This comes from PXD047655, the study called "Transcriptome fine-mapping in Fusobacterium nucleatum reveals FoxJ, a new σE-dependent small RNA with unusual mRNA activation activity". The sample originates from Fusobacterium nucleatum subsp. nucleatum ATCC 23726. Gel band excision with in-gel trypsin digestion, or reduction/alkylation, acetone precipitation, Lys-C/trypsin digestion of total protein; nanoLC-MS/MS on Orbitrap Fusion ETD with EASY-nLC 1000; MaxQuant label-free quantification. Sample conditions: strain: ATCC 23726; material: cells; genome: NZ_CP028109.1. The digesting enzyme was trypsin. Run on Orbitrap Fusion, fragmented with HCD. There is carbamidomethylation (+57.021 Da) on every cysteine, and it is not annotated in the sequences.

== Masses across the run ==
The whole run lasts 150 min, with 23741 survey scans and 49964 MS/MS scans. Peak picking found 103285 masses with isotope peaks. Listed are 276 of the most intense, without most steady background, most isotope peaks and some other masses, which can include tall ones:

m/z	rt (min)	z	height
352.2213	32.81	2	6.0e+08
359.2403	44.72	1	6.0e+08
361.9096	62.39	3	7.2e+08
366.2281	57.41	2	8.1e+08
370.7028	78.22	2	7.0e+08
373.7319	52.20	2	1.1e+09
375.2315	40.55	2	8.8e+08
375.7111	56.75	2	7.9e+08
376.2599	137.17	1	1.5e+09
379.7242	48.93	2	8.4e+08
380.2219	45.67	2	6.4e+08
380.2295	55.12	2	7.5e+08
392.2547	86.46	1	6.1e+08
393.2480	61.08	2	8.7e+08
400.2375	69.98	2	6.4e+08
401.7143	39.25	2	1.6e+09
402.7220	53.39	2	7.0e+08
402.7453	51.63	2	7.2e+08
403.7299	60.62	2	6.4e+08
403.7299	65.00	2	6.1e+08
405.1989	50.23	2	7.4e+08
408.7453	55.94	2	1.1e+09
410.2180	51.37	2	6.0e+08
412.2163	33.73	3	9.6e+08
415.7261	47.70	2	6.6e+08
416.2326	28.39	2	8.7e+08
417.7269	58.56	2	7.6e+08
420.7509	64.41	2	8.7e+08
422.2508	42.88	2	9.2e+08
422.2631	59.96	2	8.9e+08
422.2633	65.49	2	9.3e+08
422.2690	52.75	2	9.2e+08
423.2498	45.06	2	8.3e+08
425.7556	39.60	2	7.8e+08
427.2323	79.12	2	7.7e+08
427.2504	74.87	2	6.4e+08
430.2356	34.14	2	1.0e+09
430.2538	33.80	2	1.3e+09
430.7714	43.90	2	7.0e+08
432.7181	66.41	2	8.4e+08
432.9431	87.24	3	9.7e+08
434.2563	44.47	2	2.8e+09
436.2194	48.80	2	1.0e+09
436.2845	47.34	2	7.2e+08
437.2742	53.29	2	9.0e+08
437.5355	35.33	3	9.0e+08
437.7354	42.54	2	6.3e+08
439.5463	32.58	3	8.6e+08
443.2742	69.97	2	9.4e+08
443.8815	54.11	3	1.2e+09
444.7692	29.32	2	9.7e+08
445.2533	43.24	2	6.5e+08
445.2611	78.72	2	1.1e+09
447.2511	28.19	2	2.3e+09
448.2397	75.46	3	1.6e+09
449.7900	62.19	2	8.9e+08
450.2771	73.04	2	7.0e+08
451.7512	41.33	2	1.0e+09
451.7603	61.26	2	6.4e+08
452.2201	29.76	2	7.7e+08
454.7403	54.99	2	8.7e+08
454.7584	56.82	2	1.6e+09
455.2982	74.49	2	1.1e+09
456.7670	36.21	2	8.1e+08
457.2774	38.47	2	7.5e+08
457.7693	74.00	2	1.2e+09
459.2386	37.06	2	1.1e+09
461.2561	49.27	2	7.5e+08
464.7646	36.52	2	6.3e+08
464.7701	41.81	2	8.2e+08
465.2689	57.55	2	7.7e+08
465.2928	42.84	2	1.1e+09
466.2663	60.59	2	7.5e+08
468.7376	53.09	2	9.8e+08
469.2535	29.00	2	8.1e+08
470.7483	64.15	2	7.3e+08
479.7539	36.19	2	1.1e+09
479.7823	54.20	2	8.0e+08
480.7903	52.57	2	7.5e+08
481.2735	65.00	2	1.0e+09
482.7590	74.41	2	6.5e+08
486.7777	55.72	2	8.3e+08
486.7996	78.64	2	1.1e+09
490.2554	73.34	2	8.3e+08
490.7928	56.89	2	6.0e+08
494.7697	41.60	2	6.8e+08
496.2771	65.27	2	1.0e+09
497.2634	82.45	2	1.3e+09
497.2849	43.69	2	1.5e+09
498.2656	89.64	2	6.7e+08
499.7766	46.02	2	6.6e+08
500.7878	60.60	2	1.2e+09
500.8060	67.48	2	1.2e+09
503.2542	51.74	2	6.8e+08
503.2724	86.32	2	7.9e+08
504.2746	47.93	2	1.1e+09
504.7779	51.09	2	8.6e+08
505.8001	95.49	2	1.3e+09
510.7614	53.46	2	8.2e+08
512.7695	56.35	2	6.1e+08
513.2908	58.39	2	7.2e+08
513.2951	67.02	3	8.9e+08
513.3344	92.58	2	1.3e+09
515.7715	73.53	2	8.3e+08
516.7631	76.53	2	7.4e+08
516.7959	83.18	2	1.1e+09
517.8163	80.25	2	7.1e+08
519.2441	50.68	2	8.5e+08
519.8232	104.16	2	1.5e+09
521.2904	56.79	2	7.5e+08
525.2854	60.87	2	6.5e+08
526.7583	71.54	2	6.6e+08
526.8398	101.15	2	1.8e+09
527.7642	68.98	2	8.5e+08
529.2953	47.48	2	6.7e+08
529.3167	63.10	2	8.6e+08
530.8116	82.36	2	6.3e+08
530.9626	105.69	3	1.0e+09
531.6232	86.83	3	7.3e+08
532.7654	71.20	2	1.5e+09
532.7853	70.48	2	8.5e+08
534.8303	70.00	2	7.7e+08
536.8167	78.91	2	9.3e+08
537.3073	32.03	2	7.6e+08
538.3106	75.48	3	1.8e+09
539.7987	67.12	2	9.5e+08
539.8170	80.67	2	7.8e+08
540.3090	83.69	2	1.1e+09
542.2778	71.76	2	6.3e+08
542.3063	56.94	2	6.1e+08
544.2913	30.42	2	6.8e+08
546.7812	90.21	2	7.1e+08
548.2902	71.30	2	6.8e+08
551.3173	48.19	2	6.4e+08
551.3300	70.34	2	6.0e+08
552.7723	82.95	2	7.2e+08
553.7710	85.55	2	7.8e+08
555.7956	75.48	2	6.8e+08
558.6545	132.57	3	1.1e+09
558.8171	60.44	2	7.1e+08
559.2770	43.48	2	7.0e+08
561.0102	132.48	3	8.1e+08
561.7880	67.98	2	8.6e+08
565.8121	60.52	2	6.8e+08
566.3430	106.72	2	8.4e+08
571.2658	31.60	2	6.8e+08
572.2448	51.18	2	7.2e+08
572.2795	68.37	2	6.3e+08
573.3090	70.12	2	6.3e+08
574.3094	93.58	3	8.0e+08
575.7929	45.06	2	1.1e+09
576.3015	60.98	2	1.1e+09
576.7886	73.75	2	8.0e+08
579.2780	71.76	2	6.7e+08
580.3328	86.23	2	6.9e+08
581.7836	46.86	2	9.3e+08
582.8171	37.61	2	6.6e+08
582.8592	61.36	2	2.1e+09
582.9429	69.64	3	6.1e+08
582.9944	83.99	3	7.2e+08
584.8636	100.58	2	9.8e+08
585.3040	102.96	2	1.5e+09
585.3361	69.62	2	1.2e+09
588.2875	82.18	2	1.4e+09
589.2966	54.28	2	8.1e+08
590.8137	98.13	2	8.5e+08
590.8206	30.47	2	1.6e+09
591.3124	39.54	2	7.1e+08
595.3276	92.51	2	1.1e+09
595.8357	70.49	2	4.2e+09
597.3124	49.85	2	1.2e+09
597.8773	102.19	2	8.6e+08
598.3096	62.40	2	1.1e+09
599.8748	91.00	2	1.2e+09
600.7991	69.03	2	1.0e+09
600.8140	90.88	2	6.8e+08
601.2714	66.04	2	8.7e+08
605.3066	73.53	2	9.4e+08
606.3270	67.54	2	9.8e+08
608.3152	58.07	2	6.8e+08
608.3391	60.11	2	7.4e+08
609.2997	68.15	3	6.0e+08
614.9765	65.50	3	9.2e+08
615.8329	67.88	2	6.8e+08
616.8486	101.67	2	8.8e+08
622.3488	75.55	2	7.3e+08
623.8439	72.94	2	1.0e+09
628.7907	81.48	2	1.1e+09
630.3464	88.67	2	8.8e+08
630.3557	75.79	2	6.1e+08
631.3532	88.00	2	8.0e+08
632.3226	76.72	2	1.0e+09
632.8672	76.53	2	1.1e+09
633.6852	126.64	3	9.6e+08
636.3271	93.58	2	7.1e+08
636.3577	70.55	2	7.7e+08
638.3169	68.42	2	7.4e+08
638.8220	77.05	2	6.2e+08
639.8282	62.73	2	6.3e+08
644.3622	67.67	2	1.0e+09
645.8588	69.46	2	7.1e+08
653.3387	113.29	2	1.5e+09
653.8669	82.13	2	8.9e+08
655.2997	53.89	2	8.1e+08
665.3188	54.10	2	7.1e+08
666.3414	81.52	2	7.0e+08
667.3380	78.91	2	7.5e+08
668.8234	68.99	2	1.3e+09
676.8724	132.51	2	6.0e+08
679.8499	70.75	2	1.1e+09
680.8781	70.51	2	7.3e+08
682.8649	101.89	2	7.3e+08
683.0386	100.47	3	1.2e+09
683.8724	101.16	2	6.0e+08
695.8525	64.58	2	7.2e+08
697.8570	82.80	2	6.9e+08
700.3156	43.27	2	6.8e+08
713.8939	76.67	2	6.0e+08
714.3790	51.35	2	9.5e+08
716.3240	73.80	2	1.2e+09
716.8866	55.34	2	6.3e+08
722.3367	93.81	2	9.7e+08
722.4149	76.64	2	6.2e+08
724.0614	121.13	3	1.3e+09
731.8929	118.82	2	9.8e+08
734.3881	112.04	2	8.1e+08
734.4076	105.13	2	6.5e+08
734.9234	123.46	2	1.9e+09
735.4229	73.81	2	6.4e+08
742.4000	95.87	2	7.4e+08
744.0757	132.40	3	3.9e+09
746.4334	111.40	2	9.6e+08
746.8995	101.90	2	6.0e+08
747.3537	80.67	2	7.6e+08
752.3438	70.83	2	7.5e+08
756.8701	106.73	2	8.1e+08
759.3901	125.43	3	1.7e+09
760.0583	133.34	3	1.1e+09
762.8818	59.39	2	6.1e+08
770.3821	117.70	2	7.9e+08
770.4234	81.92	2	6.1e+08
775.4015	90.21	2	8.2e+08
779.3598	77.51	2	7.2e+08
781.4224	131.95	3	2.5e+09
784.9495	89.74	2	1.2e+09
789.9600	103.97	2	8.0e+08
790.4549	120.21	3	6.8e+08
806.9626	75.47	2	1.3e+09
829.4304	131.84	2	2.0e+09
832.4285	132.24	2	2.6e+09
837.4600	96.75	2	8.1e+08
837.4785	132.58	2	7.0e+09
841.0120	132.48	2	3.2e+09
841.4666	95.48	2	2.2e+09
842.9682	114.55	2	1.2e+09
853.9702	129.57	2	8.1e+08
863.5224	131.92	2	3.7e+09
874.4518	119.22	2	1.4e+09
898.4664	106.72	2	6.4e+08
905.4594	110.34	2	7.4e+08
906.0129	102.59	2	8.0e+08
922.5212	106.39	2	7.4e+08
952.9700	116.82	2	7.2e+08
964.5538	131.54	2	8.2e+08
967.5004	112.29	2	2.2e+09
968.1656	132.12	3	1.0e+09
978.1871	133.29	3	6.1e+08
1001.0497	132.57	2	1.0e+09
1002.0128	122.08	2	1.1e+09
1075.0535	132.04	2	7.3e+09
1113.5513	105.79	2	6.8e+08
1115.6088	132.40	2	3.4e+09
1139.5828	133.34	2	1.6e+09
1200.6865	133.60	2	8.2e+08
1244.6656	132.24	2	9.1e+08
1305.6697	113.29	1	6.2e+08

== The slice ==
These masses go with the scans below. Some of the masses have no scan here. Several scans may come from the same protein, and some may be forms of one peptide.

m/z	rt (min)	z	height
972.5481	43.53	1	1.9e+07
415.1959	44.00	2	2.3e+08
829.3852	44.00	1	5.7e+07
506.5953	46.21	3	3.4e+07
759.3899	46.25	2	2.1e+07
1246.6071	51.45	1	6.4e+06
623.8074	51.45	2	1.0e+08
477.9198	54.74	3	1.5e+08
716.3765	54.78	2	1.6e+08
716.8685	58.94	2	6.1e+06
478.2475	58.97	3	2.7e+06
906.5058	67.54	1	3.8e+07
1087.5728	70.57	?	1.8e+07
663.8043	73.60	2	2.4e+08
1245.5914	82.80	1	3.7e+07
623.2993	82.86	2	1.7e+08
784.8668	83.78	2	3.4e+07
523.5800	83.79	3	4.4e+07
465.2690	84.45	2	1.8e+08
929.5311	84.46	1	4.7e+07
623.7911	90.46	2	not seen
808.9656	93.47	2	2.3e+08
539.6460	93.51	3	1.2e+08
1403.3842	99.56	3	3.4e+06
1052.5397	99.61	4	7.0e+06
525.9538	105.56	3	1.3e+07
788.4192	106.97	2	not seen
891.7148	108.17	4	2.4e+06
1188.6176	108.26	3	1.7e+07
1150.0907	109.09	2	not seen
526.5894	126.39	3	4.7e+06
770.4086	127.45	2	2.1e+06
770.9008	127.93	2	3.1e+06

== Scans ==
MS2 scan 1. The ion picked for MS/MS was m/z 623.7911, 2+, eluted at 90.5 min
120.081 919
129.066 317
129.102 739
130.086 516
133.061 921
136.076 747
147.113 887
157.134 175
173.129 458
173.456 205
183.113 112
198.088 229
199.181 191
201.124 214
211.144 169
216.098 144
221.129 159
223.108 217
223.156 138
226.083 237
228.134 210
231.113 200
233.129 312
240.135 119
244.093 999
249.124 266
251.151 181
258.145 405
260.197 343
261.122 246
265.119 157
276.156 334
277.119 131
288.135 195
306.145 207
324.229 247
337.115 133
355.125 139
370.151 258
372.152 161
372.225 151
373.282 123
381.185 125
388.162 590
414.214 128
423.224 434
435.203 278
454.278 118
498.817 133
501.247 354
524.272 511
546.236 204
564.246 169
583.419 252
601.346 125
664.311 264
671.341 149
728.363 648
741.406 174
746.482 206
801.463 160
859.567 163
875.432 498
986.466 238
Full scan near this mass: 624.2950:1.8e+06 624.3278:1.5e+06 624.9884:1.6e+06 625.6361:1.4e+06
Labelled peaks:
147.113  y1 +K
276.156  y2 +E
423.224  y3 +F
524.272  y4 +T
671.341  y5 +F
728.363  y6 +G
875.432  y7 +F
372.152  b3 +NQE
129.102  y1-H2O
130.086  y1-NH3
258.145  y2-H2O
986.466  y8-H2O
226.083  b2-NH3
355.125  b3-NH3
288.135  internal GFT-H2O
306.145  internal GFT
120.081  F immonium
Top candidate: NQEFGFTFEK
Estimated probability: 95%
Source protein: Outer membrane protein, OMP85 family (HMPREF0397_1768, D5REY3) (or a close relative)

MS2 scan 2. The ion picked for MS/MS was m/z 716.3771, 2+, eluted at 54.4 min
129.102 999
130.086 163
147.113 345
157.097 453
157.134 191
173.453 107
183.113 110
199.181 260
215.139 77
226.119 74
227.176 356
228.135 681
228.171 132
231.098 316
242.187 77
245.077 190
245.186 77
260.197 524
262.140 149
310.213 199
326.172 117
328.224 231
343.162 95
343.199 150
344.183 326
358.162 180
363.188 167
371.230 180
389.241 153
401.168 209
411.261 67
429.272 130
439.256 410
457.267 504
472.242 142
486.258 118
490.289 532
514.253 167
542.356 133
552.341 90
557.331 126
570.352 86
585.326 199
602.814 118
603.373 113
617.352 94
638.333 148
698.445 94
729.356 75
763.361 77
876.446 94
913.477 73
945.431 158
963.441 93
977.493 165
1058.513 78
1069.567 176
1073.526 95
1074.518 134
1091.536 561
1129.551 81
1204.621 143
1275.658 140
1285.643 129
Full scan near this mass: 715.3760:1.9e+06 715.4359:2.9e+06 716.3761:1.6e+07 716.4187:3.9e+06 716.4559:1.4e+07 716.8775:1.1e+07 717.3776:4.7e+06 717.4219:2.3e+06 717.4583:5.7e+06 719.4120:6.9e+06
Labelled peaks:
147.113  y1 +K
262.140  y2 +D
363.188  y3 +T
763.361  y6 +RED
876.446  y7 +L
977.493  y8 +T
1091.536  y9 +N
1204.621  y10 +I
602.814  y10^2+
1275.658  y11 +A
638.333  y11^2+
157.097  b2 +GV
228.135  b3 +A
1069.567  b10
1285.643  b12 +TD
130.086  y1-NH3
1073.526  y9-H2O
1074.518  y9-NH3
129.102  a2
Top candidate: GVAINTLREDTDK
Estimated probability: 99%
Source protein: Outer membrane protein, OMP85 family (HMPREF0397_1768, D5REY3)

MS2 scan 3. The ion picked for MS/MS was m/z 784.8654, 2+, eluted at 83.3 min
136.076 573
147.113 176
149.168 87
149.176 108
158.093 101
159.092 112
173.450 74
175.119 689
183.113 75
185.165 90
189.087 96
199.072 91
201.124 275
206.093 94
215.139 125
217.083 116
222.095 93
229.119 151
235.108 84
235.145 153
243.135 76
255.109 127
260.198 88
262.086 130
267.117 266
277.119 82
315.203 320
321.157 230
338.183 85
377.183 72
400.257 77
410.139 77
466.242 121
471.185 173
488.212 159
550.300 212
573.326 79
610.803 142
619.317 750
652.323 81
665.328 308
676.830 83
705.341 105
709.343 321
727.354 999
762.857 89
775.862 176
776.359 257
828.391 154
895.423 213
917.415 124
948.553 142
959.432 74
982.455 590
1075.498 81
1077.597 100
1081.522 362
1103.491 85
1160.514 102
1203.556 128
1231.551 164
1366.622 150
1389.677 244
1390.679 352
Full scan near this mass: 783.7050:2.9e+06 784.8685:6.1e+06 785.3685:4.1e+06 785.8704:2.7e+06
Labelled peaks:
175.119  y1 +R
338.183  y2 +Y
466.242  y4 +GA
652.323  y5 +W
709.343  y6 +G
895.423  y7 +W
982.455  y8 +S
1081.522  y9 +V
619.317  y10^2+ +R
676.830  y11^2+ +D
727.354  y12^2+ +T
217.083  b2 +DT
488.212  b4 +DR
917.415  b8
1103.491  b9 +W
1160.514  b10 +G
1231.551  b11 +A
158.093  y1-NH3
321.157  y2-NH3
610.803  y10-NH3^2+
199.072  b2-H2O
471.185  b4-NH3
189.087  a2
1075.498  a9
1203.556  a11
775.862  precursor-H2O^2+
776.359  precursor-NH3^2+
235.108  internal AY
136.076  Y immonium
159.092  W immonium
Top candidate: DTDRVSWGWGAYR
Estimated probability: 99%
Source protein: Outer membrane protein, OMP85 family (HMPREF0397_1768, D5REY3)

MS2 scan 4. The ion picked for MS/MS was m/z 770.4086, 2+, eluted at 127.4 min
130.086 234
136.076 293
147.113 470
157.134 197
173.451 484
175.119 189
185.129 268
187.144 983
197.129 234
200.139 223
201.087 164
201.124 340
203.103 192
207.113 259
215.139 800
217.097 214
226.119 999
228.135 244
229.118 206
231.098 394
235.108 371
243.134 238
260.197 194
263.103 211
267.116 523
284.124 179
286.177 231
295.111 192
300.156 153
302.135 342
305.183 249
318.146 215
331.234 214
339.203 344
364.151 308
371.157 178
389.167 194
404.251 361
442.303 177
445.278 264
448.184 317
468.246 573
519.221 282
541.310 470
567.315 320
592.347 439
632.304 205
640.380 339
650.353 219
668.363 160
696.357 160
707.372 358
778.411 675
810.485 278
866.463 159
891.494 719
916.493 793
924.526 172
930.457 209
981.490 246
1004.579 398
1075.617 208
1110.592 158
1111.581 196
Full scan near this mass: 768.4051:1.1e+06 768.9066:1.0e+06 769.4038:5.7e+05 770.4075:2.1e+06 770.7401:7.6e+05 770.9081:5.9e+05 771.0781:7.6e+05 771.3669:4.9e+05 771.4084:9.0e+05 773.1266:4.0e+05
Labelled peaks:
147.113  y1 +K
260.197  y2 +L
331.234  y3 +A
445.278  y4 +N
592.347  y5 +F
707.372  y6 +D
778.411  y7 +A
891.494  y8 +L
1004.579  y9 +L
1075.617  y10 +A
235.108  b2 +FS
130.086  y1-NH3
217.097  b2-H2O
318.146  b3-H2O
930.457  b9-H2O
207.113  a2
284.124  internal TEA-H2O
300.156  internal LAD
302.135  internal TEA
389.167  internal STEA
448.184  internal ADFN
Top candidate: FSTEALLADFNALK
Estimated probability: 99%
Source protein: Outer membrane protein, OMP85 family (HMPREF0397_1768, D5REY3)

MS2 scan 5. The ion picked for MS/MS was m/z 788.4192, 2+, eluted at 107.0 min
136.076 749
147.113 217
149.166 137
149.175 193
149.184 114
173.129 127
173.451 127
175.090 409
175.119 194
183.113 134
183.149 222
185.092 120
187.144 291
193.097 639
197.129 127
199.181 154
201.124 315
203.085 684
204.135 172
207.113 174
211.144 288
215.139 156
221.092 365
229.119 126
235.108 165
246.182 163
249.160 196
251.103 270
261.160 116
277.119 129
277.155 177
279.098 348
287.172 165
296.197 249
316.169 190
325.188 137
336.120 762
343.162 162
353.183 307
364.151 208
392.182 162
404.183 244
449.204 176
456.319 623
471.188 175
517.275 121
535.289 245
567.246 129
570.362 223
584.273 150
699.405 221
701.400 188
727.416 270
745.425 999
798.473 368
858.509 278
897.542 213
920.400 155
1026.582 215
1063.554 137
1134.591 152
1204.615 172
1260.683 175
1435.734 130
Labelled peaks:
147.113  y1 +K
246.182  y2 +V
456.319  y4 +PI
570.362  y5 +N
699.405  y6 +E
798.473  y7 +V
897.542  y8 +V
1026.582  y9 +E
1260.683  y11 +SF
203.085  b2 +MA
316.169  b3 +L
175.090  a2
325.188  internal NPI
343.162  internal VEN
364.151  internal SFE
Top candidate: MALSFEVVENPIVK
Estimated probability: 90%
Source protein: Outer membrane protein, OMP85 family (HMPREF0397_1768, D5REY3)

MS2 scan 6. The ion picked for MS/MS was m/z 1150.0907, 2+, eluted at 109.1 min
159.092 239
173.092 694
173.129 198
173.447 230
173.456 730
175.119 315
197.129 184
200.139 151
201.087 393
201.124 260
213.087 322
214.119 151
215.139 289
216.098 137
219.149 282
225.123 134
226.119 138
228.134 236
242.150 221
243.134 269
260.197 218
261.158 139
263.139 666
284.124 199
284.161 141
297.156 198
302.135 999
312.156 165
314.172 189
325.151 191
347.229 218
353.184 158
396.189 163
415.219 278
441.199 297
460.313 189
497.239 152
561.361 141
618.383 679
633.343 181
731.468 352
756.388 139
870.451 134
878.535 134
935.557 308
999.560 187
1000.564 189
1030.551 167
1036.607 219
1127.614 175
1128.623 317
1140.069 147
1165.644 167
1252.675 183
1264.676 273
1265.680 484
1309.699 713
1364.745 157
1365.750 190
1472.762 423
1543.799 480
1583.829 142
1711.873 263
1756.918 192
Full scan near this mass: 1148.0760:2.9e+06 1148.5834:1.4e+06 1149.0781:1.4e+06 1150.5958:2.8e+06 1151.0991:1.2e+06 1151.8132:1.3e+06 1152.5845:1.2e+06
Labelled peaks:
260.197  y2 +LK
347.229  y3 +S
460.313  y4 +L
561.361  y5 +T
618.383  y6 +G
731.468  y7 +L
878.535  y8 +F
935.557  y9 +G
1036.607  y10 +T
1165.644  y11 +E
1252.675  y12 +S
1309.699  y13 +G
1472.762  y14 +Y
1543.799  y15 +A
1756.918  y18 +GGV
173.092  b2 +TA
302.135  b3 +E
415.219  b4 +L
756.388  b8
870.451  y18-NH3^2+
284.124  b3-H2O
173.129  internal LS-CO
197.129  internal TL-H2O
201.087  internal AE
201.124  internal LS
214.119  internal GGV
215.139  internal TL
225.123  internal EL-H2O
228.134  internal GVA
242.150  internal LQ
243.134  internal EL
261.158  internal FL
314.172  internal AEL
Top candidate: TAELQGGVAYGSETGFLGTLSLK
Estimated probability: 99%
Source protein: Outer membrane protein, OMP85 family (HMPREF0397_1768, D5REY3)

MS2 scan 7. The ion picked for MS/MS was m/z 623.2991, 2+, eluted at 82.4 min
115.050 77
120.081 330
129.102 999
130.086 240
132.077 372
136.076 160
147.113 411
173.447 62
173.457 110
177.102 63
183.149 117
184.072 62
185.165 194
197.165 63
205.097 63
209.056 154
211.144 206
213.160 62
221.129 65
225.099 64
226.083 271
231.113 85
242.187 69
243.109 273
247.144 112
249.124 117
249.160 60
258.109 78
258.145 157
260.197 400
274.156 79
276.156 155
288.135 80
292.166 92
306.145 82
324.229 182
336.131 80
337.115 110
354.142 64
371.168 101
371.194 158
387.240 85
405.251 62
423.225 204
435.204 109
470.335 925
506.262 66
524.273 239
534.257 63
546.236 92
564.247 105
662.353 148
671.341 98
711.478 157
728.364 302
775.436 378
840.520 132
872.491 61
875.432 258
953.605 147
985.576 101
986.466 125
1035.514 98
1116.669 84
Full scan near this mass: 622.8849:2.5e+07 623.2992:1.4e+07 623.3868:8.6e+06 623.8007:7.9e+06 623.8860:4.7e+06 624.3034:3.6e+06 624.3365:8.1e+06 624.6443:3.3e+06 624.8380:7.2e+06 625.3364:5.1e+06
Labelled peaks:
147.113  y1 +K
276.156  y2 +E
423.225  y3 +F
524.273  y4 +T
671.341  y5 +F
728.364  y6 +G
875.432  y7 +F
243.109  b2 +NQ
371.168  b3 +Q
129.102  y1-H2O
130.086  y1-NH3
258.145  y2-H2O
506.262  y4-H2O
986.466  y8-NH3
225.099  b2-H2O
226.083  b2-NH3
354.142  b3-NH3
288.135  internal GFT-H2O
306.145  internal GFT
120.081  F immonium
Top candidate: NQQFGFTFEK
Estimated probability: 99%
Source protein: Outer membrane protein, OMP85 family (HMPREF0397_1768, D5REY3)
Probable second peptide in the scan: KYLEGAIPILK (2+), giving y2 260.197, b2 292.166, b3 405.251, y4 470.335, b6 662.353, y7 711.478, b7 775.436, y8 840.520, b8 872.491, y9 953.605, b9 985.576, y10 1116.669

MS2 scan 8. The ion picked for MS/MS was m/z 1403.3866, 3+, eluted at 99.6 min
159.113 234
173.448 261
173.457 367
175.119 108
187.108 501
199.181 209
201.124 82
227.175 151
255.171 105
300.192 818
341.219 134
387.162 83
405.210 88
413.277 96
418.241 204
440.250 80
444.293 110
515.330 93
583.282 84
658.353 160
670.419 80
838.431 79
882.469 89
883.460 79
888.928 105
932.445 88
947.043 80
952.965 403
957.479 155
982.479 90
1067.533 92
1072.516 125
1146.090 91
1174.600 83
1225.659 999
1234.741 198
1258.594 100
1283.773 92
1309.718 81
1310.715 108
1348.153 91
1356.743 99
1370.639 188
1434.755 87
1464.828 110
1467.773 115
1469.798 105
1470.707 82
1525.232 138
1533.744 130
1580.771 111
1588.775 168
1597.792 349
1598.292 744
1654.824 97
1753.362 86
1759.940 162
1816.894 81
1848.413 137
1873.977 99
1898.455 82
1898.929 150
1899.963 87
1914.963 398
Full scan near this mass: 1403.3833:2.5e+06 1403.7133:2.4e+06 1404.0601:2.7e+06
Labelled peaks:
418.241  y3 +RDK
952.965  y16^2+
1067.533  y18^2+ +TK
1174.600  y20^2+ +LT
1348.153  y23^2+ +MSE
1597.792  y28^2+
187.108  b2 +SV
300.192  b3 +I
413.277  b4 +I
1588.775  y28-H2O^2+
1753.362  y31-NH3^2+
882.469  b9-H2O
883.460  b9-NH3
159.113  a2
387.162  internal DRD
583.282  internal PGSVQN
1598.292  y28^2+ iso1
Top candidate: SVIITGNNTIPTSTIMSELTTKPGSVQNYNNLREDRDK at M+1
Estimated probability: 60%
Source protein: Outer membrane protein, OMP85 family (HMPREF0397_1768, D5REY3), if the peptide is right

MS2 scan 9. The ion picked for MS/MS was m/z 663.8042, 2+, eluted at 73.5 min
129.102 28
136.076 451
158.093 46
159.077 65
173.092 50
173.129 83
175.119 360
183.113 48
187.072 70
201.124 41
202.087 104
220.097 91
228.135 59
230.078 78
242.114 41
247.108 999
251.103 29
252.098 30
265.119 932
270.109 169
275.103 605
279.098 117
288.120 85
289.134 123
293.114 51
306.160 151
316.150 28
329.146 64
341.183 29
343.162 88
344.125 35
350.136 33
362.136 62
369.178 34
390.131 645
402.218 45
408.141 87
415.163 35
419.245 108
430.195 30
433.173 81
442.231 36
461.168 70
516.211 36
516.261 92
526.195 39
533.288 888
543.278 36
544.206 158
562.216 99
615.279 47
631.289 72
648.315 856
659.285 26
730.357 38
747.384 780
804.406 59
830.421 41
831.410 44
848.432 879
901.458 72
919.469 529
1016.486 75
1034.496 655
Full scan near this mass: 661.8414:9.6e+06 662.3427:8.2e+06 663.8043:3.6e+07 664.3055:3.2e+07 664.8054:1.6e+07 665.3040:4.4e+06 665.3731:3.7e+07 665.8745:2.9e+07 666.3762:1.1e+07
Labelled peaks:
175.119  y1 +R
306.160  y2 +M
419.245  y3 +L
533.288  y4 +N
648.315  y5 +D
747.384  y6 +V
848.432  y7 +T
919.469  y8 +A
1034.496  y9 +D
293.114  b2 +EY
408.141  b3 +D
158.093  y1-NH3
289.134  y2-NH3
402.218  y3-NH3
516.261  y4-NH3
631.289  y5-NH3
316.150  y5-NH3^2+
730.357  y6-NH3
830.421  y7-H2O
831.410  y7-NH3
901.458  y8-H2O
1016.486  y9-H2O
275.103  b2-H2O
390.131  b3-H2O
461.168  b4-H2O
562.216  b5-H2O
265.119  a2
159.077  internal DA-CO
173.092  internal AT
173.129  internal TV-CO
183.113  internal TV-H2O
187.072  internal DA
201.124  internal TV
228.135  internal NL
230.078  internal DN
251.103  internal YD-CO
270.109  internal DAT-H2O
279.098  internal YD
288.120  internal DAT
329.146  internal VDN
343.162  internal DNL
350.136  internal YDA
430.195  internal TVDN
442.231  internal VDNL
136.076  Y immonium
Top candidate: EYDATVDNLMR
Estimated probability: 99%
Source protein: Outer membrane protein, OMP85 family (HMPREF0397_1768, D5REY3)

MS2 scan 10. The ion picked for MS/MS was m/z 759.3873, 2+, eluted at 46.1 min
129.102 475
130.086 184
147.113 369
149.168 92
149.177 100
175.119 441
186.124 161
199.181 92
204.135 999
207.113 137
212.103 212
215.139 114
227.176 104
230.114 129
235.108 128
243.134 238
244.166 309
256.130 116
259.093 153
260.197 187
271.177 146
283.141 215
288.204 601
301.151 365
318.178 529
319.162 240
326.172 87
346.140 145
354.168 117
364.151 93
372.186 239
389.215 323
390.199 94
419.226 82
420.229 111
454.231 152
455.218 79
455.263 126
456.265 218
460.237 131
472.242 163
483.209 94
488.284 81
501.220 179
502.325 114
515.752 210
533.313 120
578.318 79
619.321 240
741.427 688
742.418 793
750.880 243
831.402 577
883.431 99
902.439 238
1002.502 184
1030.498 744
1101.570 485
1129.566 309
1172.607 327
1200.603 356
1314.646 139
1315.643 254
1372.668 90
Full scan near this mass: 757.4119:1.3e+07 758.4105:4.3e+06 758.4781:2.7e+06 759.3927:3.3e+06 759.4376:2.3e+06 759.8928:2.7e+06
Labelled peaks:
147.113  y1 +K
204.135  y2 +G
318.178  y3 +N
389.215  y4 +A
488.284  y5 +V
235.108  b2 +FS
364.151  b3 +E
619.321  b5 +VR
831.402  b7 +PD
902.439  b8 +A
1030.498  b9 +Q
515.752  b9^2+
1129.566  b10 +V
1200.603  b11 +A
1314.646  b12 +N
129.102  y1-H2O
130.086  y1-NH3
186.124  y2-H2O
301.151  y3-NH3
372.186  y4-NH3
346.140  b3-H2O
207.113  a2
1002.502  a9
1101.570  a10
1172.607  a11
750.880  precursor-NH3^2+
Top candidate: FSEVRPDAQVANGK
Estimated probability: 99%
Source protein: Outer membrane protein, OMP85 family (HMPREF0397_1768, D5REY3)

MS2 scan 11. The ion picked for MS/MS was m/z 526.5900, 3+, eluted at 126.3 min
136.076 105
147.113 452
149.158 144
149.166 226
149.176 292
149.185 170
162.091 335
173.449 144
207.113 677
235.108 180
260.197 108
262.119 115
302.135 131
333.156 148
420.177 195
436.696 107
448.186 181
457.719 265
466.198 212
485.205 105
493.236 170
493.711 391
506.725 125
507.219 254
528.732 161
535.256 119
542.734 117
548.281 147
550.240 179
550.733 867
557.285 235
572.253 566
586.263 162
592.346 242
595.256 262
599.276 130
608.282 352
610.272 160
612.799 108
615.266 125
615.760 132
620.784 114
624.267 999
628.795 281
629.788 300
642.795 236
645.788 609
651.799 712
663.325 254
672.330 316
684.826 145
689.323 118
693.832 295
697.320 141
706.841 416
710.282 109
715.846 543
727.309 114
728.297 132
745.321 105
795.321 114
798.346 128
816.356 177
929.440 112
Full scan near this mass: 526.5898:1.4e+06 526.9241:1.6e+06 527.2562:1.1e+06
Compared with scan 4, this peptide measures about 37.95 Da heavier. Shared peaks include scan 4's b2, y1, y2 and y5. Moved by the same mass: scan 4's y6 to 745.321, y7 to 816.356, y8 to 929.440.
Labelled peaks:
147.113  y1 +K
260.197  y2 +L
592.346  y5 +FNA
745.321  y6 +D(ca)
816.356  y7 +A
929.440  y8 +L
557.285  y10^2+ +AL
672.330  y12^2+ +TE
715.846  y13^2+ +S
235.108  b2 +FS
727.309  y6-H2O
728.297  y6-NH3
798.346  y7-H2O
548.281  y10-H2O^2+
612.799  y11-H2O^2+
663.325  y12-H2O^2+
706.841  y13-H2O^2+
207.113  a2
302.135  internal TEA
333.156  internal FNA
Top candidate: FSTEALLADFNALK with a calcium ion in place of two protons (+37.947 Da) (unlocalised)
Estimated probability: 90%
Source protein: Outer membrane protein, OMP85 family (HMPREF0397_1768, D5REY3)

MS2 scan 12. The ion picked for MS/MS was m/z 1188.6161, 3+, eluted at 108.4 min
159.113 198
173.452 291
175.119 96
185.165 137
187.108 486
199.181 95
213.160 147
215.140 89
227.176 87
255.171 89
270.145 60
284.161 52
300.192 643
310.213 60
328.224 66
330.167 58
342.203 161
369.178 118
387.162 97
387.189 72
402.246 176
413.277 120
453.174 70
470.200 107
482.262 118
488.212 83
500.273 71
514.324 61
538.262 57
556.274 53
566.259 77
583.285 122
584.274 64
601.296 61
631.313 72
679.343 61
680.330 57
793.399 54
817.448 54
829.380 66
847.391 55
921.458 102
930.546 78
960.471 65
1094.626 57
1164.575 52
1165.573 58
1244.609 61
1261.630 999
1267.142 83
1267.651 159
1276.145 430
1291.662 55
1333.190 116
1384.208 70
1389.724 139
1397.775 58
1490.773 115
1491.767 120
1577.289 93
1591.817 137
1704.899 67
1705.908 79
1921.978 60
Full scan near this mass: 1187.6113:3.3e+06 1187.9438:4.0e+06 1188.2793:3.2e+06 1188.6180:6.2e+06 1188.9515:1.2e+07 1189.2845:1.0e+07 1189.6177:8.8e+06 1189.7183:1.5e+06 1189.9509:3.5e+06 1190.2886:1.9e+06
Labelled peaks:
175.119  y1 +R
402.246  y3 +NL
793.399  y6 +NYN
921.458  y7 +Q
1164.575  y10 +GSV
1261.630  y11 +P
631.313  y11^2+
1389.724  y12 +K
1490.773  y13 +T
1591.817  y14 +T
1704.899  y15 +L
1276.145  y23^2+
187.108  b2 +SV
300.192  b3 +I
413.277  b4 +I
514.324  b5 +T
1244.609  y11-NH3
1267.142  y23-H2O^2+
159.113  a2
185.165  internal VI-CO
199.181  internal II-CO
213.160  internal VI
215.140  internal IT
227.176  internal II
310.213  internal IIT-H2O
328.224  internal IIT
330.167  internal SEL
387.162  internal TGNN
387.189  internal PTST
500.273  internal PTSTI
583.285  internal PGSVQN
1165.573  y10 iso1
1267.651  y23-H2O^2+ iso1
1491.767  y13 iso1
1705.908  y15 iso1
Top candidate: SVIITGNNTIPTSTIMSELTTKPGSVQNYNNLR
Estimated probability: 99%
Source protein: Outer membrane protein, OMP85 family (HMPREF0397_1768, D5REY3)

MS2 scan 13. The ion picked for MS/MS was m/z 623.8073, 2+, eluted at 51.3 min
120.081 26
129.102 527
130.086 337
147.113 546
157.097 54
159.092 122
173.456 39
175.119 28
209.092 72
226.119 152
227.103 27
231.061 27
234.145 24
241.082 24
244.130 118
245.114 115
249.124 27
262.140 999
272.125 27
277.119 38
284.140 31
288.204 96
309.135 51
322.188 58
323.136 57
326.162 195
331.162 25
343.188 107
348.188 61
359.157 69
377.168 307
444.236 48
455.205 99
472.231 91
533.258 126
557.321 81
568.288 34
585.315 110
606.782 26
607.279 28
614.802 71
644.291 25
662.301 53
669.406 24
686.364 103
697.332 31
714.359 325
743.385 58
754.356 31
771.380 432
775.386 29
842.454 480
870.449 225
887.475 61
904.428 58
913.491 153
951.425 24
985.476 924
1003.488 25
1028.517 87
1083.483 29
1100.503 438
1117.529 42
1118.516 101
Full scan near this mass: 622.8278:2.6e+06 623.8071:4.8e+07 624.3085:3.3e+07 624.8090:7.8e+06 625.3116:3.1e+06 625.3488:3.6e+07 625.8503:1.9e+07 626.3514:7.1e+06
Labelled peaks:
147.113  y1 +K
262.140  y2 +D
377.168  y3 +D
533.258  y5 +GV
662.301  y6 +E
775.386  y7 +I
904.428  y8 +E
343.188  b2 +WR
472.231  b3 +E
585.315  b4 +I
714.359  b5 +E
771.380  b6 +G
870.449  b7 +V
985.476  b8 +D
1100.503  b9 +D
129.102  y1-H2O
130.086  y1-NH3
244.130  y2-H2O
245.114  y2-NH3
359.157  y3-H2O
644.291  y6-H2O
326.162  b2-NH3
455.205  b3-NH3
568.288  b4-NH3
697.332  b5-NH3
754.356  b6-NH3
1083.483  b9-NH3
444.236  a3
557.321  a4
686.364  a5
743.385  a6
842.454  a7
614.802  precursor-H2O^2+
157.097  internal GV
231.061  internal DD
272.125  internal GVD
159.092  W immonium
Top candidate: WREIEGVDDK
Estimated probability: 99%
Source protein: Outer membrane protein, OMP85 family (HMPREF0397_1768, D5REY3)

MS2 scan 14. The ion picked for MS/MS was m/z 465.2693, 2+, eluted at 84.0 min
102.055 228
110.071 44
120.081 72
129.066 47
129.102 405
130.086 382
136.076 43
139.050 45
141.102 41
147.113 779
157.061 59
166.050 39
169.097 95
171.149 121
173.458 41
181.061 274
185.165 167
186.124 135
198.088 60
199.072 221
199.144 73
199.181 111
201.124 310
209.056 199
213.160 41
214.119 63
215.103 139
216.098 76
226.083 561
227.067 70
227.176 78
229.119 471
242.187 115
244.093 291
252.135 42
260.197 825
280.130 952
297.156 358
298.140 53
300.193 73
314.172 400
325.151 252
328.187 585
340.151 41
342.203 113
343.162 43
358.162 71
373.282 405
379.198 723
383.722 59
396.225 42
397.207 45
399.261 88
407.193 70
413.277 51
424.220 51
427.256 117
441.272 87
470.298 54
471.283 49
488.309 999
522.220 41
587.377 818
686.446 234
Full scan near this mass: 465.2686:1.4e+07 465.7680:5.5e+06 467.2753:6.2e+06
Labelled peaks:
147.113  y1 +K
260.197  y2 +L
373.282  y3 +L
488.309  y4 +D
587.377  y5 +V
686.446  y6 +V
244.093  b2 +EN
343.162  b3 +V
129.102  y1-H2O
130.086  y1-NH3
242.187  y2-H2O
470.298  y4-H2O
471.283  y4-NH3
226.083  b2-H2O
227.067  b2-NH3
325.151  b3-H2O
424.220  b4-H2O
102.055  a1
216.098  a2
171.149  internal VV-CO
186.124  internal NV-CO
199.144  internal VV
199.181  internal LL-CO
201.124  internal DL-CO
214.119  internal NV
215.103  internal VD
227.176  internal LL
229.119  internal DL
314.172  internal VVD
328.187  internal VDL
342.203  internal DLL
427.256  internal VVDL
441.272  internal VDLL
Top candidate: ENVVDLLK
Estimated probability: 99%
Source protein: Outer membrane protein, OMP85 family (HMPREF0397_1768, D5REY3)

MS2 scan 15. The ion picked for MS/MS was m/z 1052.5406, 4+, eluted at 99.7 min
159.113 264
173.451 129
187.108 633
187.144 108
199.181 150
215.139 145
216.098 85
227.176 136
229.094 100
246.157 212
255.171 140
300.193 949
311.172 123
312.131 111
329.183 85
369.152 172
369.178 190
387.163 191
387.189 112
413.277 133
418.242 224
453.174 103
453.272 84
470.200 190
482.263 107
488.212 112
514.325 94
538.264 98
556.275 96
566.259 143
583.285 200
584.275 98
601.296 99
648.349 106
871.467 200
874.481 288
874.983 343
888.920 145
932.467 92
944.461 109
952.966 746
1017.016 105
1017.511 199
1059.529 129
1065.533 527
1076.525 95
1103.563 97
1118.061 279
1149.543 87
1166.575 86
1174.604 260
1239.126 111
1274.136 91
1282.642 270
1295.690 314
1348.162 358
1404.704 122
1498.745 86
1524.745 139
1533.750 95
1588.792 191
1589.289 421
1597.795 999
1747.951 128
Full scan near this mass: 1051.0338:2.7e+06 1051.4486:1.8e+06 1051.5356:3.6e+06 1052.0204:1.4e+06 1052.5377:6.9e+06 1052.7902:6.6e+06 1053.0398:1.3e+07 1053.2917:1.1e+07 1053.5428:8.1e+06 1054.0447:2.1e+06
Against scan 12, the neutral mass is about 643.31 Da heavier. Recurring here: that scan's b2, b3, b4 and b5. Shifted by that mass, divided by the ion's charge: that scan's y11^2+ to 952.966 (y16^2+ here), y23^2+ to 1597.795 (y28^2+ here).
Labelled peaks:
418.242  y3 +RDK
311.172  y7^3+
952.966  y16^2+
1017.016  y17^2+ +K
1118.061  y19^2+ +TT
1174.604  y20^2+ +L
1239.126  y21^2+ +E
1282.642  y22^2+ +S
1348.162  y23^2+ +M
1404.704  y24^2+ +I
1498.745  y26^2+ +ST
1597.795  y28^2+ +PT
1065.533  y28^3+
187.108  b2 +SV
300.193  b3 +I
413.277  b4 +I
514.325  b5 +T
944.461  y16-NH3^2+
1274.136  y22-NH3^2+
1588.792  y28-H2O^2+
1589.289  y28-NH3^2+
159.113  a2
187.144  internal IT-CO
199.181  internal II-CO
215.139  internal IT
216.098  internal NT
227.176  internal II
229.094  internal NN
329.183  internal NTI
387.163  internal DRD
387.189  internal PTST
583.285  internal PGSVQN
1017.511  y17^2+ iso1
Top candidate: SVIITGNNTIPTSTIMSELTTKPGSVQNYNNLREDRDK
Estimated probability: 90%
Source protein: Outer membrane protein, OMP85 family (HMPREF0397_1768, D5REY3)

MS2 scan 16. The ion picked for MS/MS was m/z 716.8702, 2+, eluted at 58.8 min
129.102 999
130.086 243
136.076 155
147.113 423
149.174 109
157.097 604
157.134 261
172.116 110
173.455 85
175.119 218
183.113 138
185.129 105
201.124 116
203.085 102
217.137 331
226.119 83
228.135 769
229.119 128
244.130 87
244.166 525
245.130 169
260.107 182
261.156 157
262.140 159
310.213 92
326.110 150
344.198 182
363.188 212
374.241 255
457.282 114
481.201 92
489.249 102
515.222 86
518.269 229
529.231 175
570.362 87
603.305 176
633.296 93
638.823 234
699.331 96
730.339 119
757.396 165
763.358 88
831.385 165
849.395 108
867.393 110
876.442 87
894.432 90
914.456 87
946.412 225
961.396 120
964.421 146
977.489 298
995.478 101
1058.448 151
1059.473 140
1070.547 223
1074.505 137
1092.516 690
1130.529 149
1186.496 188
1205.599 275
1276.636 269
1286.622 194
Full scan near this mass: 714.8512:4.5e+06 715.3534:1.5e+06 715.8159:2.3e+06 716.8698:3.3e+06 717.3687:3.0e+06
Against scan 2, this peptide measures about 0.99 Da heavier. Shared peaks include that scan's b2, b3, y1, y2, y3, y6, y7 and y8. Moved by the same mass, divided by the ion's charge: that scan's b10 to 1070.547, b12 to 1286.622, y9 to 1092.516, y10 to 1205.599, y10^2+ to 603.305.
Labelled peaks:
147.113  y1 +K
262.140  y2 +D
363.188  y3 +T
763.358  y6 +RED
876.442  y7 +L
977.489  y8 +T
489.249  y8^2+
1092.516  y9 +N(deam)
1205.599  y10 +I
603.305  y10^2+
1276.636  y11 +A
638.823  y11^2+
157.097  b2 +GV
228.135  b3 +A
1070.547  b10
1286.622  b12 +TD
130.086  y1-NH3
244.130  y2-H2O
1074.505  y9-H2O
129.102  a2
157.134  internal AI-CO
185.129  internal AI
201.124  internal IN(deam)-CO
229.119  internal IN(deam)
Top candidate: GVAIN(deam)TLREDTDK
Estimated probability: 99%
Source protein: Outer membrane protein, OMP85 family (HMPREF0397_1768, D5REY3)

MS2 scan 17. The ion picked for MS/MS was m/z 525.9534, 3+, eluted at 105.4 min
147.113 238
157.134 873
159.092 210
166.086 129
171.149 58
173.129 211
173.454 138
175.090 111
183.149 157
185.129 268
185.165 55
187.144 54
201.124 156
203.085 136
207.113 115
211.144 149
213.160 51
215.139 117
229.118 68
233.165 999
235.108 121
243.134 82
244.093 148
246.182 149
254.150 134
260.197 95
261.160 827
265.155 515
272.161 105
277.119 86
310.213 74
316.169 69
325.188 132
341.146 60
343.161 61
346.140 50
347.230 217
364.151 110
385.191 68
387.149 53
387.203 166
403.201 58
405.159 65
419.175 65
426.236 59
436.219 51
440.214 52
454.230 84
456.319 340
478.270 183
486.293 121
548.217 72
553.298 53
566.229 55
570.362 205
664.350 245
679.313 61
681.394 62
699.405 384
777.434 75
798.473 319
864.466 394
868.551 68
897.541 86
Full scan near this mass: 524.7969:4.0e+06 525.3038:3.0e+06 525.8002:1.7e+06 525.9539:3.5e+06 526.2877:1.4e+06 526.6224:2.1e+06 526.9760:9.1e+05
Same neutral mass as scan 5, at another charge, but 2 min earlier. Shared peaks include scan 5's b3, y1, y2, y4, y5, y6, y7 and y8.
Labelled peaks:
147.113  y1 +K
246.182  y2 +V
456.319  y4 +PI
570.362  y5 +N
699.405  y6 +E
798.473  y7 +V
897.541  y8 +V
203.085  b2 +MA
316.169  b3 +L
403.201  b4 +S
679.313  b6 +FE
681.394  y6-H2O
385.191  b4-H2O
175.090  a2
254.150  internal ALS-H2O
272.161  internal ALS
310.213  internal PIV
325.188  internal NPI
341.146  internal ENP
343.161  internal VEN
346.140  internal SFE-H2O
364.151  internal SFE
440.214  internal VENP
454.230  internal ENPI
Top candidate: MALSFEVVENPIVK
Estimated probability: 99%
Source protein: Outer membrane protein, OMP85 family (HMPREF0397_1768, D5REY3)

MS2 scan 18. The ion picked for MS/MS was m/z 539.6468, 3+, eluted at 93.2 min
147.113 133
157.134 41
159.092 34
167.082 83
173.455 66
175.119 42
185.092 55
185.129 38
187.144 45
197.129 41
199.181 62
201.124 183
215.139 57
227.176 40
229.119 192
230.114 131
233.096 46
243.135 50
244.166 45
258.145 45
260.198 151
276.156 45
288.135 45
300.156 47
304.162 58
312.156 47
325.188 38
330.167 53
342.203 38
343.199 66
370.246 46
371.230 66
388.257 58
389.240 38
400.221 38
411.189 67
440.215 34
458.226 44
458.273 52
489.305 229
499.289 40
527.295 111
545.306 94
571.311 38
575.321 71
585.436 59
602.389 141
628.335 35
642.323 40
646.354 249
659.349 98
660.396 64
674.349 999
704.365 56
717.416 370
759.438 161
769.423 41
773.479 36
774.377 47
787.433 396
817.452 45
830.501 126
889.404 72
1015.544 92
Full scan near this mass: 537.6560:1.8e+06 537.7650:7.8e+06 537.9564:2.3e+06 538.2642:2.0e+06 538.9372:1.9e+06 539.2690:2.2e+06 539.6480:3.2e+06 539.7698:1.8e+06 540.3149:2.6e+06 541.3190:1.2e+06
Labelled peaks:
147.113  y1 +K
260.198  y2 +L
388.257  y3 +Q
489.305  y4 +T
602.389  y5 +I
717.416  y6 +D
830.501  y7 +L
458.273  b4
545.306  b5 +S
674.349  b6 +E
787.433  b7 +L
1015.544  b9 +LD
370.246  y3-H2O
371.230  y3-NH3
527.295  b5-H2O
769.423  b7-H2O
646.354  a6
759.438  a7
187.144  internal IT-CO
197.129  internal IT-H2O
199.181  internal LL-CO
201.124  internal VT
215.139  internal IT
227.176  internal LL
229.119  internal LD
230.114  internal TQ
243.135  internal EL
312.156  internal SEL-H2O
325.188  internal ITQ-H2O
330.167  internal SEL
342.203  internal LLD
343.199  internal ITQ
458.226  internal DITQ
Top candidate: RVTTSELLDITQLK
Estimated probability: 99%
Source protein: Outer membrane protein, OMP85 family (HMPREF0397_1768, D5REY3)

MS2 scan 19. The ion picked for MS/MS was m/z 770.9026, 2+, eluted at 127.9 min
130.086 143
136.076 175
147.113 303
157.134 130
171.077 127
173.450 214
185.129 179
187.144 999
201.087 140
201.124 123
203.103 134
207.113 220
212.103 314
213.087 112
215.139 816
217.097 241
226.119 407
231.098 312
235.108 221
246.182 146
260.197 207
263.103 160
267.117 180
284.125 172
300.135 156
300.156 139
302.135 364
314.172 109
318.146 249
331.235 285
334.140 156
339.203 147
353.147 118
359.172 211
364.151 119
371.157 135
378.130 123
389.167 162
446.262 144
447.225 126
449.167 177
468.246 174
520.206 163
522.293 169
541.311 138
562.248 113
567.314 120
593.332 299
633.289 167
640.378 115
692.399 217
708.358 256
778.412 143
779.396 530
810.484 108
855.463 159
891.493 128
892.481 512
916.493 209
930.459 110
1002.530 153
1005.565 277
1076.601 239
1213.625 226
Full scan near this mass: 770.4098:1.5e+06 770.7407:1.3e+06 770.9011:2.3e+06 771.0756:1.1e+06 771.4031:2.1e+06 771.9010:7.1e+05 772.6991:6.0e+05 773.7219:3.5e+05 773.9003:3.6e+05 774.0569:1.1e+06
Against scan 4, this peptide measures about 0.99 Da heavier. Recurring here: that scan's b2, y1, y2 and y3. Shifted by that mass: scan 4's y4 to 446.262, y5 to 593.332, y6 to 708.358, y7 to 779.396, y8 to 892.481.
Labelled peaks:
147.113  y1 +K
260.197  y2 +L
331.235  y3 +A
446.262  y4 +N(deam)
593.332  y5 +F
708.358  y6 +D
779.396  y7 +A
892.481  y8 +L
1005.565  y9 +L
1076.601  y10 +A
235.108  b2 +FS
130.086  y1-NH3
217.097  b2-H2O
318.146  b3-H2O
930.459  b9-H2O
207.113  a2
284.125  internal TEA-H2O
300.156  internal LAD
302.135  internal TEA
314.172  internal EAL
334.140  internal ADF
378.130  internal DFN(deam)
389.167  internal STEA
447.225  internal LADF
449.167  internal ADFN(deam)
Top candidate: FSTEALLADFN(deam)ALK
Estimated probability: 99%
Source protein: Outer membrane protein, OMP85 family (HMPREF0397_1768, D5REY3)

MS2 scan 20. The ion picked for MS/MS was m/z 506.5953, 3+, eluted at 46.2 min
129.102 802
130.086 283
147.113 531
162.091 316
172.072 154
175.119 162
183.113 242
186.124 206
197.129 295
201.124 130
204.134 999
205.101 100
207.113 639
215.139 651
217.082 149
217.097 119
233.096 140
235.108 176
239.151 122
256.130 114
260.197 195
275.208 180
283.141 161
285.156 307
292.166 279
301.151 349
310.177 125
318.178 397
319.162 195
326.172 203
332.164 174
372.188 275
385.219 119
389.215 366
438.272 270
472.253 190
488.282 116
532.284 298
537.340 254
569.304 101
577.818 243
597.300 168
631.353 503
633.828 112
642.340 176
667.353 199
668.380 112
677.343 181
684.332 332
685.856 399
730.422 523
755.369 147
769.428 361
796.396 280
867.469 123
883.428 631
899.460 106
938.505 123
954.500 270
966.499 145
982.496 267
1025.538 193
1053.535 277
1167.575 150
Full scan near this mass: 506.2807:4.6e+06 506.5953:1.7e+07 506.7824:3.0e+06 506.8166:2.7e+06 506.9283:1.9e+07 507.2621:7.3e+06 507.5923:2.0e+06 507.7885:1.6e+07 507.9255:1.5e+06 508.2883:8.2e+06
The same neutral mass as scan 10, at another charge and at about the same time. Shared peaks include scan 10's b2, y1, y2, y3, y4 and y5.
Labelled peaks:
147.113  y1 +K
204.134  y2 +G
318.178  y3 +N
389.215  y4 +A
488.282  y5 +V
899.460  y9
577.818  y11^2+ +VR
642.340  y12^2+ +E
685.856  y13^2+ +S
235.108  b2 +FS
129.102  y1-H2O
130.086  y1-NH3
186.124  y2-H2O
301.151  y3-NH3
372.188  y4-NH3
569.304  y11-NH3^2+
633.828  y12-NH3^2+
217.097  b2-H2O
207.113  a2
285.156  internal VAN
385.219  internal EVR
472.253  internal SEVR
Top candidate: FSEVRPDAQVANGK
Estimated probability: 99%
Source protein: Outer membrane protein, OMP85 family (HMPREF0397_1768, D5REY3)

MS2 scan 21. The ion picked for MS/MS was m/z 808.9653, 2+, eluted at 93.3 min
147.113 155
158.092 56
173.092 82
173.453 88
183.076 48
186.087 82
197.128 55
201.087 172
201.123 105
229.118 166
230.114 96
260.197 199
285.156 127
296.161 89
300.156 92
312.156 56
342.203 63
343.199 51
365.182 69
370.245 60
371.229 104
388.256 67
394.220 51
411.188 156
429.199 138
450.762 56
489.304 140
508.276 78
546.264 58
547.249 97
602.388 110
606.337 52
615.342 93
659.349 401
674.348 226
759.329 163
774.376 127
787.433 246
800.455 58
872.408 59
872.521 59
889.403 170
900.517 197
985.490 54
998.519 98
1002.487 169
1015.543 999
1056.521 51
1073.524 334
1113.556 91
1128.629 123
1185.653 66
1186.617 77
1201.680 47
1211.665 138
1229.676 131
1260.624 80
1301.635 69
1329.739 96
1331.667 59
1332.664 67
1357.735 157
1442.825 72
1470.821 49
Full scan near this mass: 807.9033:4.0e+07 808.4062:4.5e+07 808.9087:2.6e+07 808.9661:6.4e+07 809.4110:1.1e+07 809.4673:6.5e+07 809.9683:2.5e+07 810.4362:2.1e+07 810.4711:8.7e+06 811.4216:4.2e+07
Same neutral mass as scan 18, in a different charge state and at about the same time. Shared peaks include that scan's b6, b7, b9, y1, y2, y3, y4 and y5.
Labelled peaks:
147.113  y1 +K
260.197  y2 +L
388.256  y3 +Q
489.304  y4 +T
602.388  y5 +I
674.348  b6
787.433  b7 +L
394.220  b7^2+
900.517  b8 +L
450.762  b8^2+
1015.543  b9 +D
508.276  b9^2+
1128.629  b10 +I
1229.676  b11 +T
615.342  b11^2+
1357.735  b12 +Q
1470.821  b13 +L
370.245  y3-H2O
371.229  y3-NH3
1442.825  y13-H2O
998.519  b9-NH3
1211.665  b11-H2O
606.337  b11-H2O^2+
872.521  a8
1201.680  a11
1329.739  a12
800.455  precursor-NH3^2+
201.123  internal VT
229.118  internal LD
230.114  internal TQ
342.203  internal LLD
343.199  internal ITQ
Top candidate: RVTTSELLDITQLK
Estimated probability: 99%
Source protein: Outer membrane protein, OMP85 family (HMPREF0397_1768, D5REY3)
Probable second peptide in the scan: EALDIAIDDIRNQE (2+), giving b2 201.087, b4 429.199, y4 546.264, y5 659.349, y6 774.376, y7 889.403, y8 1002.487, y9 1073.524, y11 1301.635

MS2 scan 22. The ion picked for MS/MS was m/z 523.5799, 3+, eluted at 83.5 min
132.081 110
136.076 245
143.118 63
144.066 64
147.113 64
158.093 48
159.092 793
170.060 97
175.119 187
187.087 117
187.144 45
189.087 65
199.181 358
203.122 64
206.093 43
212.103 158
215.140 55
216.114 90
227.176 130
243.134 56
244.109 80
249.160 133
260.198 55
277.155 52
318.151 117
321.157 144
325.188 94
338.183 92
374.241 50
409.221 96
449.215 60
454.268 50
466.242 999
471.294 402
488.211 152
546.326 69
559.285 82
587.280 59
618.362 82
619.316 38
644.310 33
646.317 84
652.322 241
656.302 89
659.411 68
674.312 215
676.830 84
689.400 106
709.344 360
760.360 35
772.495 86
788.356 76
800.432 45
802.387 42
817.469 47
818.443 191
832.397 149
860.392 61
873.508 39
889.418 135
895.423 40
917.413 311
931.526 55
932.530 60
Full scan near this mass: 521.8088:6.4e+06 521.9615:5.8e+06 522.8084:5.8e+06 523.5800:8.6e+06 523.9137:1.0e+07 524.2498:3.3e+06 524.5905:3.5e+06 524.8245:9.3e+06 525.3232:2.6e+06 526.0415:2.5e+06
Same neutral mass as scan 3, in a different charge state and at about the same time. Shared peaks include scan 3's y1, y2, y4, y5, y6, y7, y10^2+ and y11^2+.
Labelled peaks:
175.119  y1 +R
338.183  y2 +Y
409.221  y3 +A
466.242  y4 +G
652.322  y5 +W
709.344  y6 +G
895.423  y7 +W
619.316  y10^2+ +RVS
676.830  y11^2+ +D
488.211  b4
587.280  b5 +V
674.312  b6 +S
860.392  b7 +W
917.413  b8 +G
158.093  y1-NH3
321.157  y2-NH3
449.215  y4-NH3
318.151  y5-NH3^2+
656.302  b6-H2O
189.087  a2
559.285  a5
646.317  a6
832.397  a7
889.418  a8
216.114  internal WG-CO
244.109  internal WG
136.076  Y immonium
159.092  W immonium
Top candidate: DTDRVSWGWGAYR
Estimated probability: 99%
Source protein: Outer membrane protein, OMP85 family (HMPREF0397_1768, D5REY3)

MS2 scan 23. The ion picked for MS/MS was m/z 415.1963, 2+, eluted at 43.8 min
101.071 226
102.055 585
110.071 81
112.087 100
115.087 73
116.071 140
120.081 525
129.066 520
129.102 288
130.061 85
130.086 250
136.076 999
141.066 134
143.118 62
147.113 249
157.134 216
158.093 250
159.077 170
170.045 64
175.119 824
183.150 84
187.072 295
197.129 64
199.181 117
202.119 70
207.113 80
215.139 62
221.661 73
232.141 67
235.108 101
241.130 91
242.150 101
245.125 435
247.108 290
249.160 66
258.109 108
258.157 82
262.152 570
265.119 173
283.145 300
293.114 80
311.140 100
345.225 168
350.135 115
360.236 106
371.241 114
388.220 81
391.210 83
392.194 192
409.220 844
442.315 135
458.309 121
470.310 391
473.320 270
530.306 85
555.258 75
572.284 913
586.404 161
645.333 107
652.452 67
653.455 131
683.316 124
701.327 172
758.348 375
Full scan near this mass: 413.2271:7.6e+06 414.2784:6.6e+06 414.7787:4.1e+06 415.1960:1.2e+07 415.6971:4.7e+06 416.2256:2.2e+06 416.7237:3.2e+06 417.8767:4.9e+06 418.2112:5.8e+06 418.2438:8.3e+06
Labelled peaks:
175.119  y1 +R
262.152  y2 +S
409.220  y3 +F
572.284  y4 +Y
701.327  y5 +E
758.348  y6 +G
129.066  b2 +AG
258.109  b3 +E
158.093  y1-NH3
245.125  y2-NH3
391.210  y3-H2O
392.194  y3-NH3
555.258  y4-NH3
683.316  y5-H2O
101.071  a2
159.077  internal GE-CO
187.072  internal GE
207.113  internal FS-CO
235.108  internal FS
265.119  internal EY-CO
283.145  internal YF-CO
293.114  internal EY
311.140  internal YF
350.135  internal GEY
102.055  E immonium
112.087  R-NH3 immonium
120.081  F immonium
136.076  Y immonium
Top candidate: AGEYFSR
Estimated probability: 99%
Source protein: Outer membrane protein, OMP85 family (HMPREF0397_1768, D5REY3)
Probable second peptide in the scan: AGLIIGRK (2+), giving y1 147.113, b3 242.150, y3 360.236, y4 473.320, y5 586.404

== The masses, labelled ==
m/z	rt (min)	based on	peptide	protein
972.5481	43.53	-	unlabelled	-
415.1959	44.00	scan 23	AGEYFSR	Outer membrane protein, OMP85 family (D5REY3)
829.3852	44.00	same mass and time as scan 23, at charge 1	AGEYFSR	Outer membrane protein, OMP85 family (D5REY3)
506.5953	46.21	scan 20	FSEVRPDAQVANGK	Outer membrane protein, OMP85 family (D5REY3)
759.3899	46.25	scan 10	FSEVRPDAQVANGK	Outer membrane protein, OMP85 family (D5REY3)
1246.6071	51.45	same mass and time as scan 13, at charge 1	WREIEGVDDK	Outer membrane protein, OMP85 family (D5REY3)
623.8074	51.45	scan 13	WREIEGVDDK	Outer membrane protein, OMP85 family (D5REY3)
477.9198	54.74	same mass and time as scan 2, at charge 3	GVAINTLREDTDK	Outer membrane protein, OMP85 family (D5REY3)
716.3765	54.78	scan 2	GVAINTLREDTDK	Outer membrane protein, OMP85 family (D5REY3)
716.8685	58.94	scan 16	GVAIN(deam)TLREDTDK	Outer membrane protein, OMP85 family (D5REY3)
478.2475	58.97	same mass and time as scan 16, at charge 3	GVAIN(deam)TLREDTDK	Outer membrane protein, OMP85 family (D5REY3)
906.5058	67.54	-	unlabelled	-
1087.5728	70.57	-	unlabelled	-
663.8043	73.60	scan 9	EYDATVDNLMR	Outer membrane protein, OMP85 family (D5REY3)
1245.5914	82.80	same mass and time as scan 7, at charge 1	NQQFGFTFEK	Outer membrane protein, OMP85 family (D5REY3)
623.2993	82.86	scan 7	NQQFGFTFEK	Outer membrane protein, OMP85 family (D5REY3)
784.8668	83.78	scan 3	DTDRVSWGWGAYR	Outer membrane protein, OMP85 family (D5REY3)
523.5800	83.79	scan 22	DTDRVSWGWGAYR	Outer membrane protein, OMP85 family (D5REY3)
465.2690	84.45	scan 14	ENVVDLLK	Outer membrane protein, OMP85 family (D5REY3)
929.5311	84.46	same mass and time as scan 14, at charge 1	ENVVDLLK	Outer membrane protein, OMP85 family (D5REY3)
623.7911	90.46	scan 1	NQEFGFTFEK	Outer membrane protein, OMP85 family (D5REY3) (or a close relative)
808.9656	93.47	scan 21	RVTTSELLDITQLK	Outer membrane protein, OMP85 family (D5REY3)
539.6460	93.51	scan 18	RVTTSELLDITQLK	Outer membrane protein, OMP85 family (D5REY3)
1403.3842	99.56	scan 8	SVIITGNNTIPTSTIMSELTTKPGSVQNYNNLREDRDK at M+1 (uncertain)	Outer membrane protein, OMP85 family (D5REY3), if the peptide is right
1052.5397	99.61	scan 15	SVIITGNNTIPTSTIMSELTTKPGSVQNYNNLREDRDK	Outer membrane protein, OMP85 family (D5REY3)
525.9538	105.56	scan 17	MALSFEVVENPIVK	Outer membrane protein, OMP85 family (D5REY3)
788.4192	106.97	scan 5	MALSFEVVENPIVK	Outer membrane protein, OMP85 family (D5REY3)
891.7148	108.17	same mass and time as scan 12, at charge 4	SVIITGNNTIPTSTIMSELTTKPGSVQNYNNLR	Outer membrane protein, OMP85 family (D5REY3)
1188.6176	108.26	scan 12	SVIITGNNTIPTSTIMSELTTKPGSVQNYNNLR	Outer membrane protein, OMP85 family (D5REY3)
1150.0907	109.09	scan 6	TAELQGGVAYGSETGFLGTLSLK	Outer membrane protein, OMP85 family (D5REY3)
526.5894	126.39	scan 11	FSTEALLADFNALK and a calcium ion in place of two protons (+37.947 Da), position not fixed by the fragments	Outer membrane protein, OMP85 family (D5REY3)
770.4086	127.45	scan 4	FSTEALLADFNALK	Outer membrane protein, OMP85 family (D5REY3)
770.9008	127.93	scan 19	FSTEALLADFN(deam)ALK	Outer membrane protein, OMP85 family (D5REY3)

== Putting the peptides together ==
- Scans 1, 2, 3, 4, 5, 6, 7, 9, 10, 11, 12, 13, 14, 15, 16, 17, 18, 19, 20, 21, 22 and 23: 15 peptides of Outer membrane protein, OMP85 family (HMPREF0397_1768, D5REY3). These scans cover residues 58-71, 100-107, 110-122, 136-156, 172-237, 319-329, 361-383, 391-400, 419-431 and 498-507 of its 702 residues. 1 of the peptides could also come from a close relative. Scan 8 may belong here too.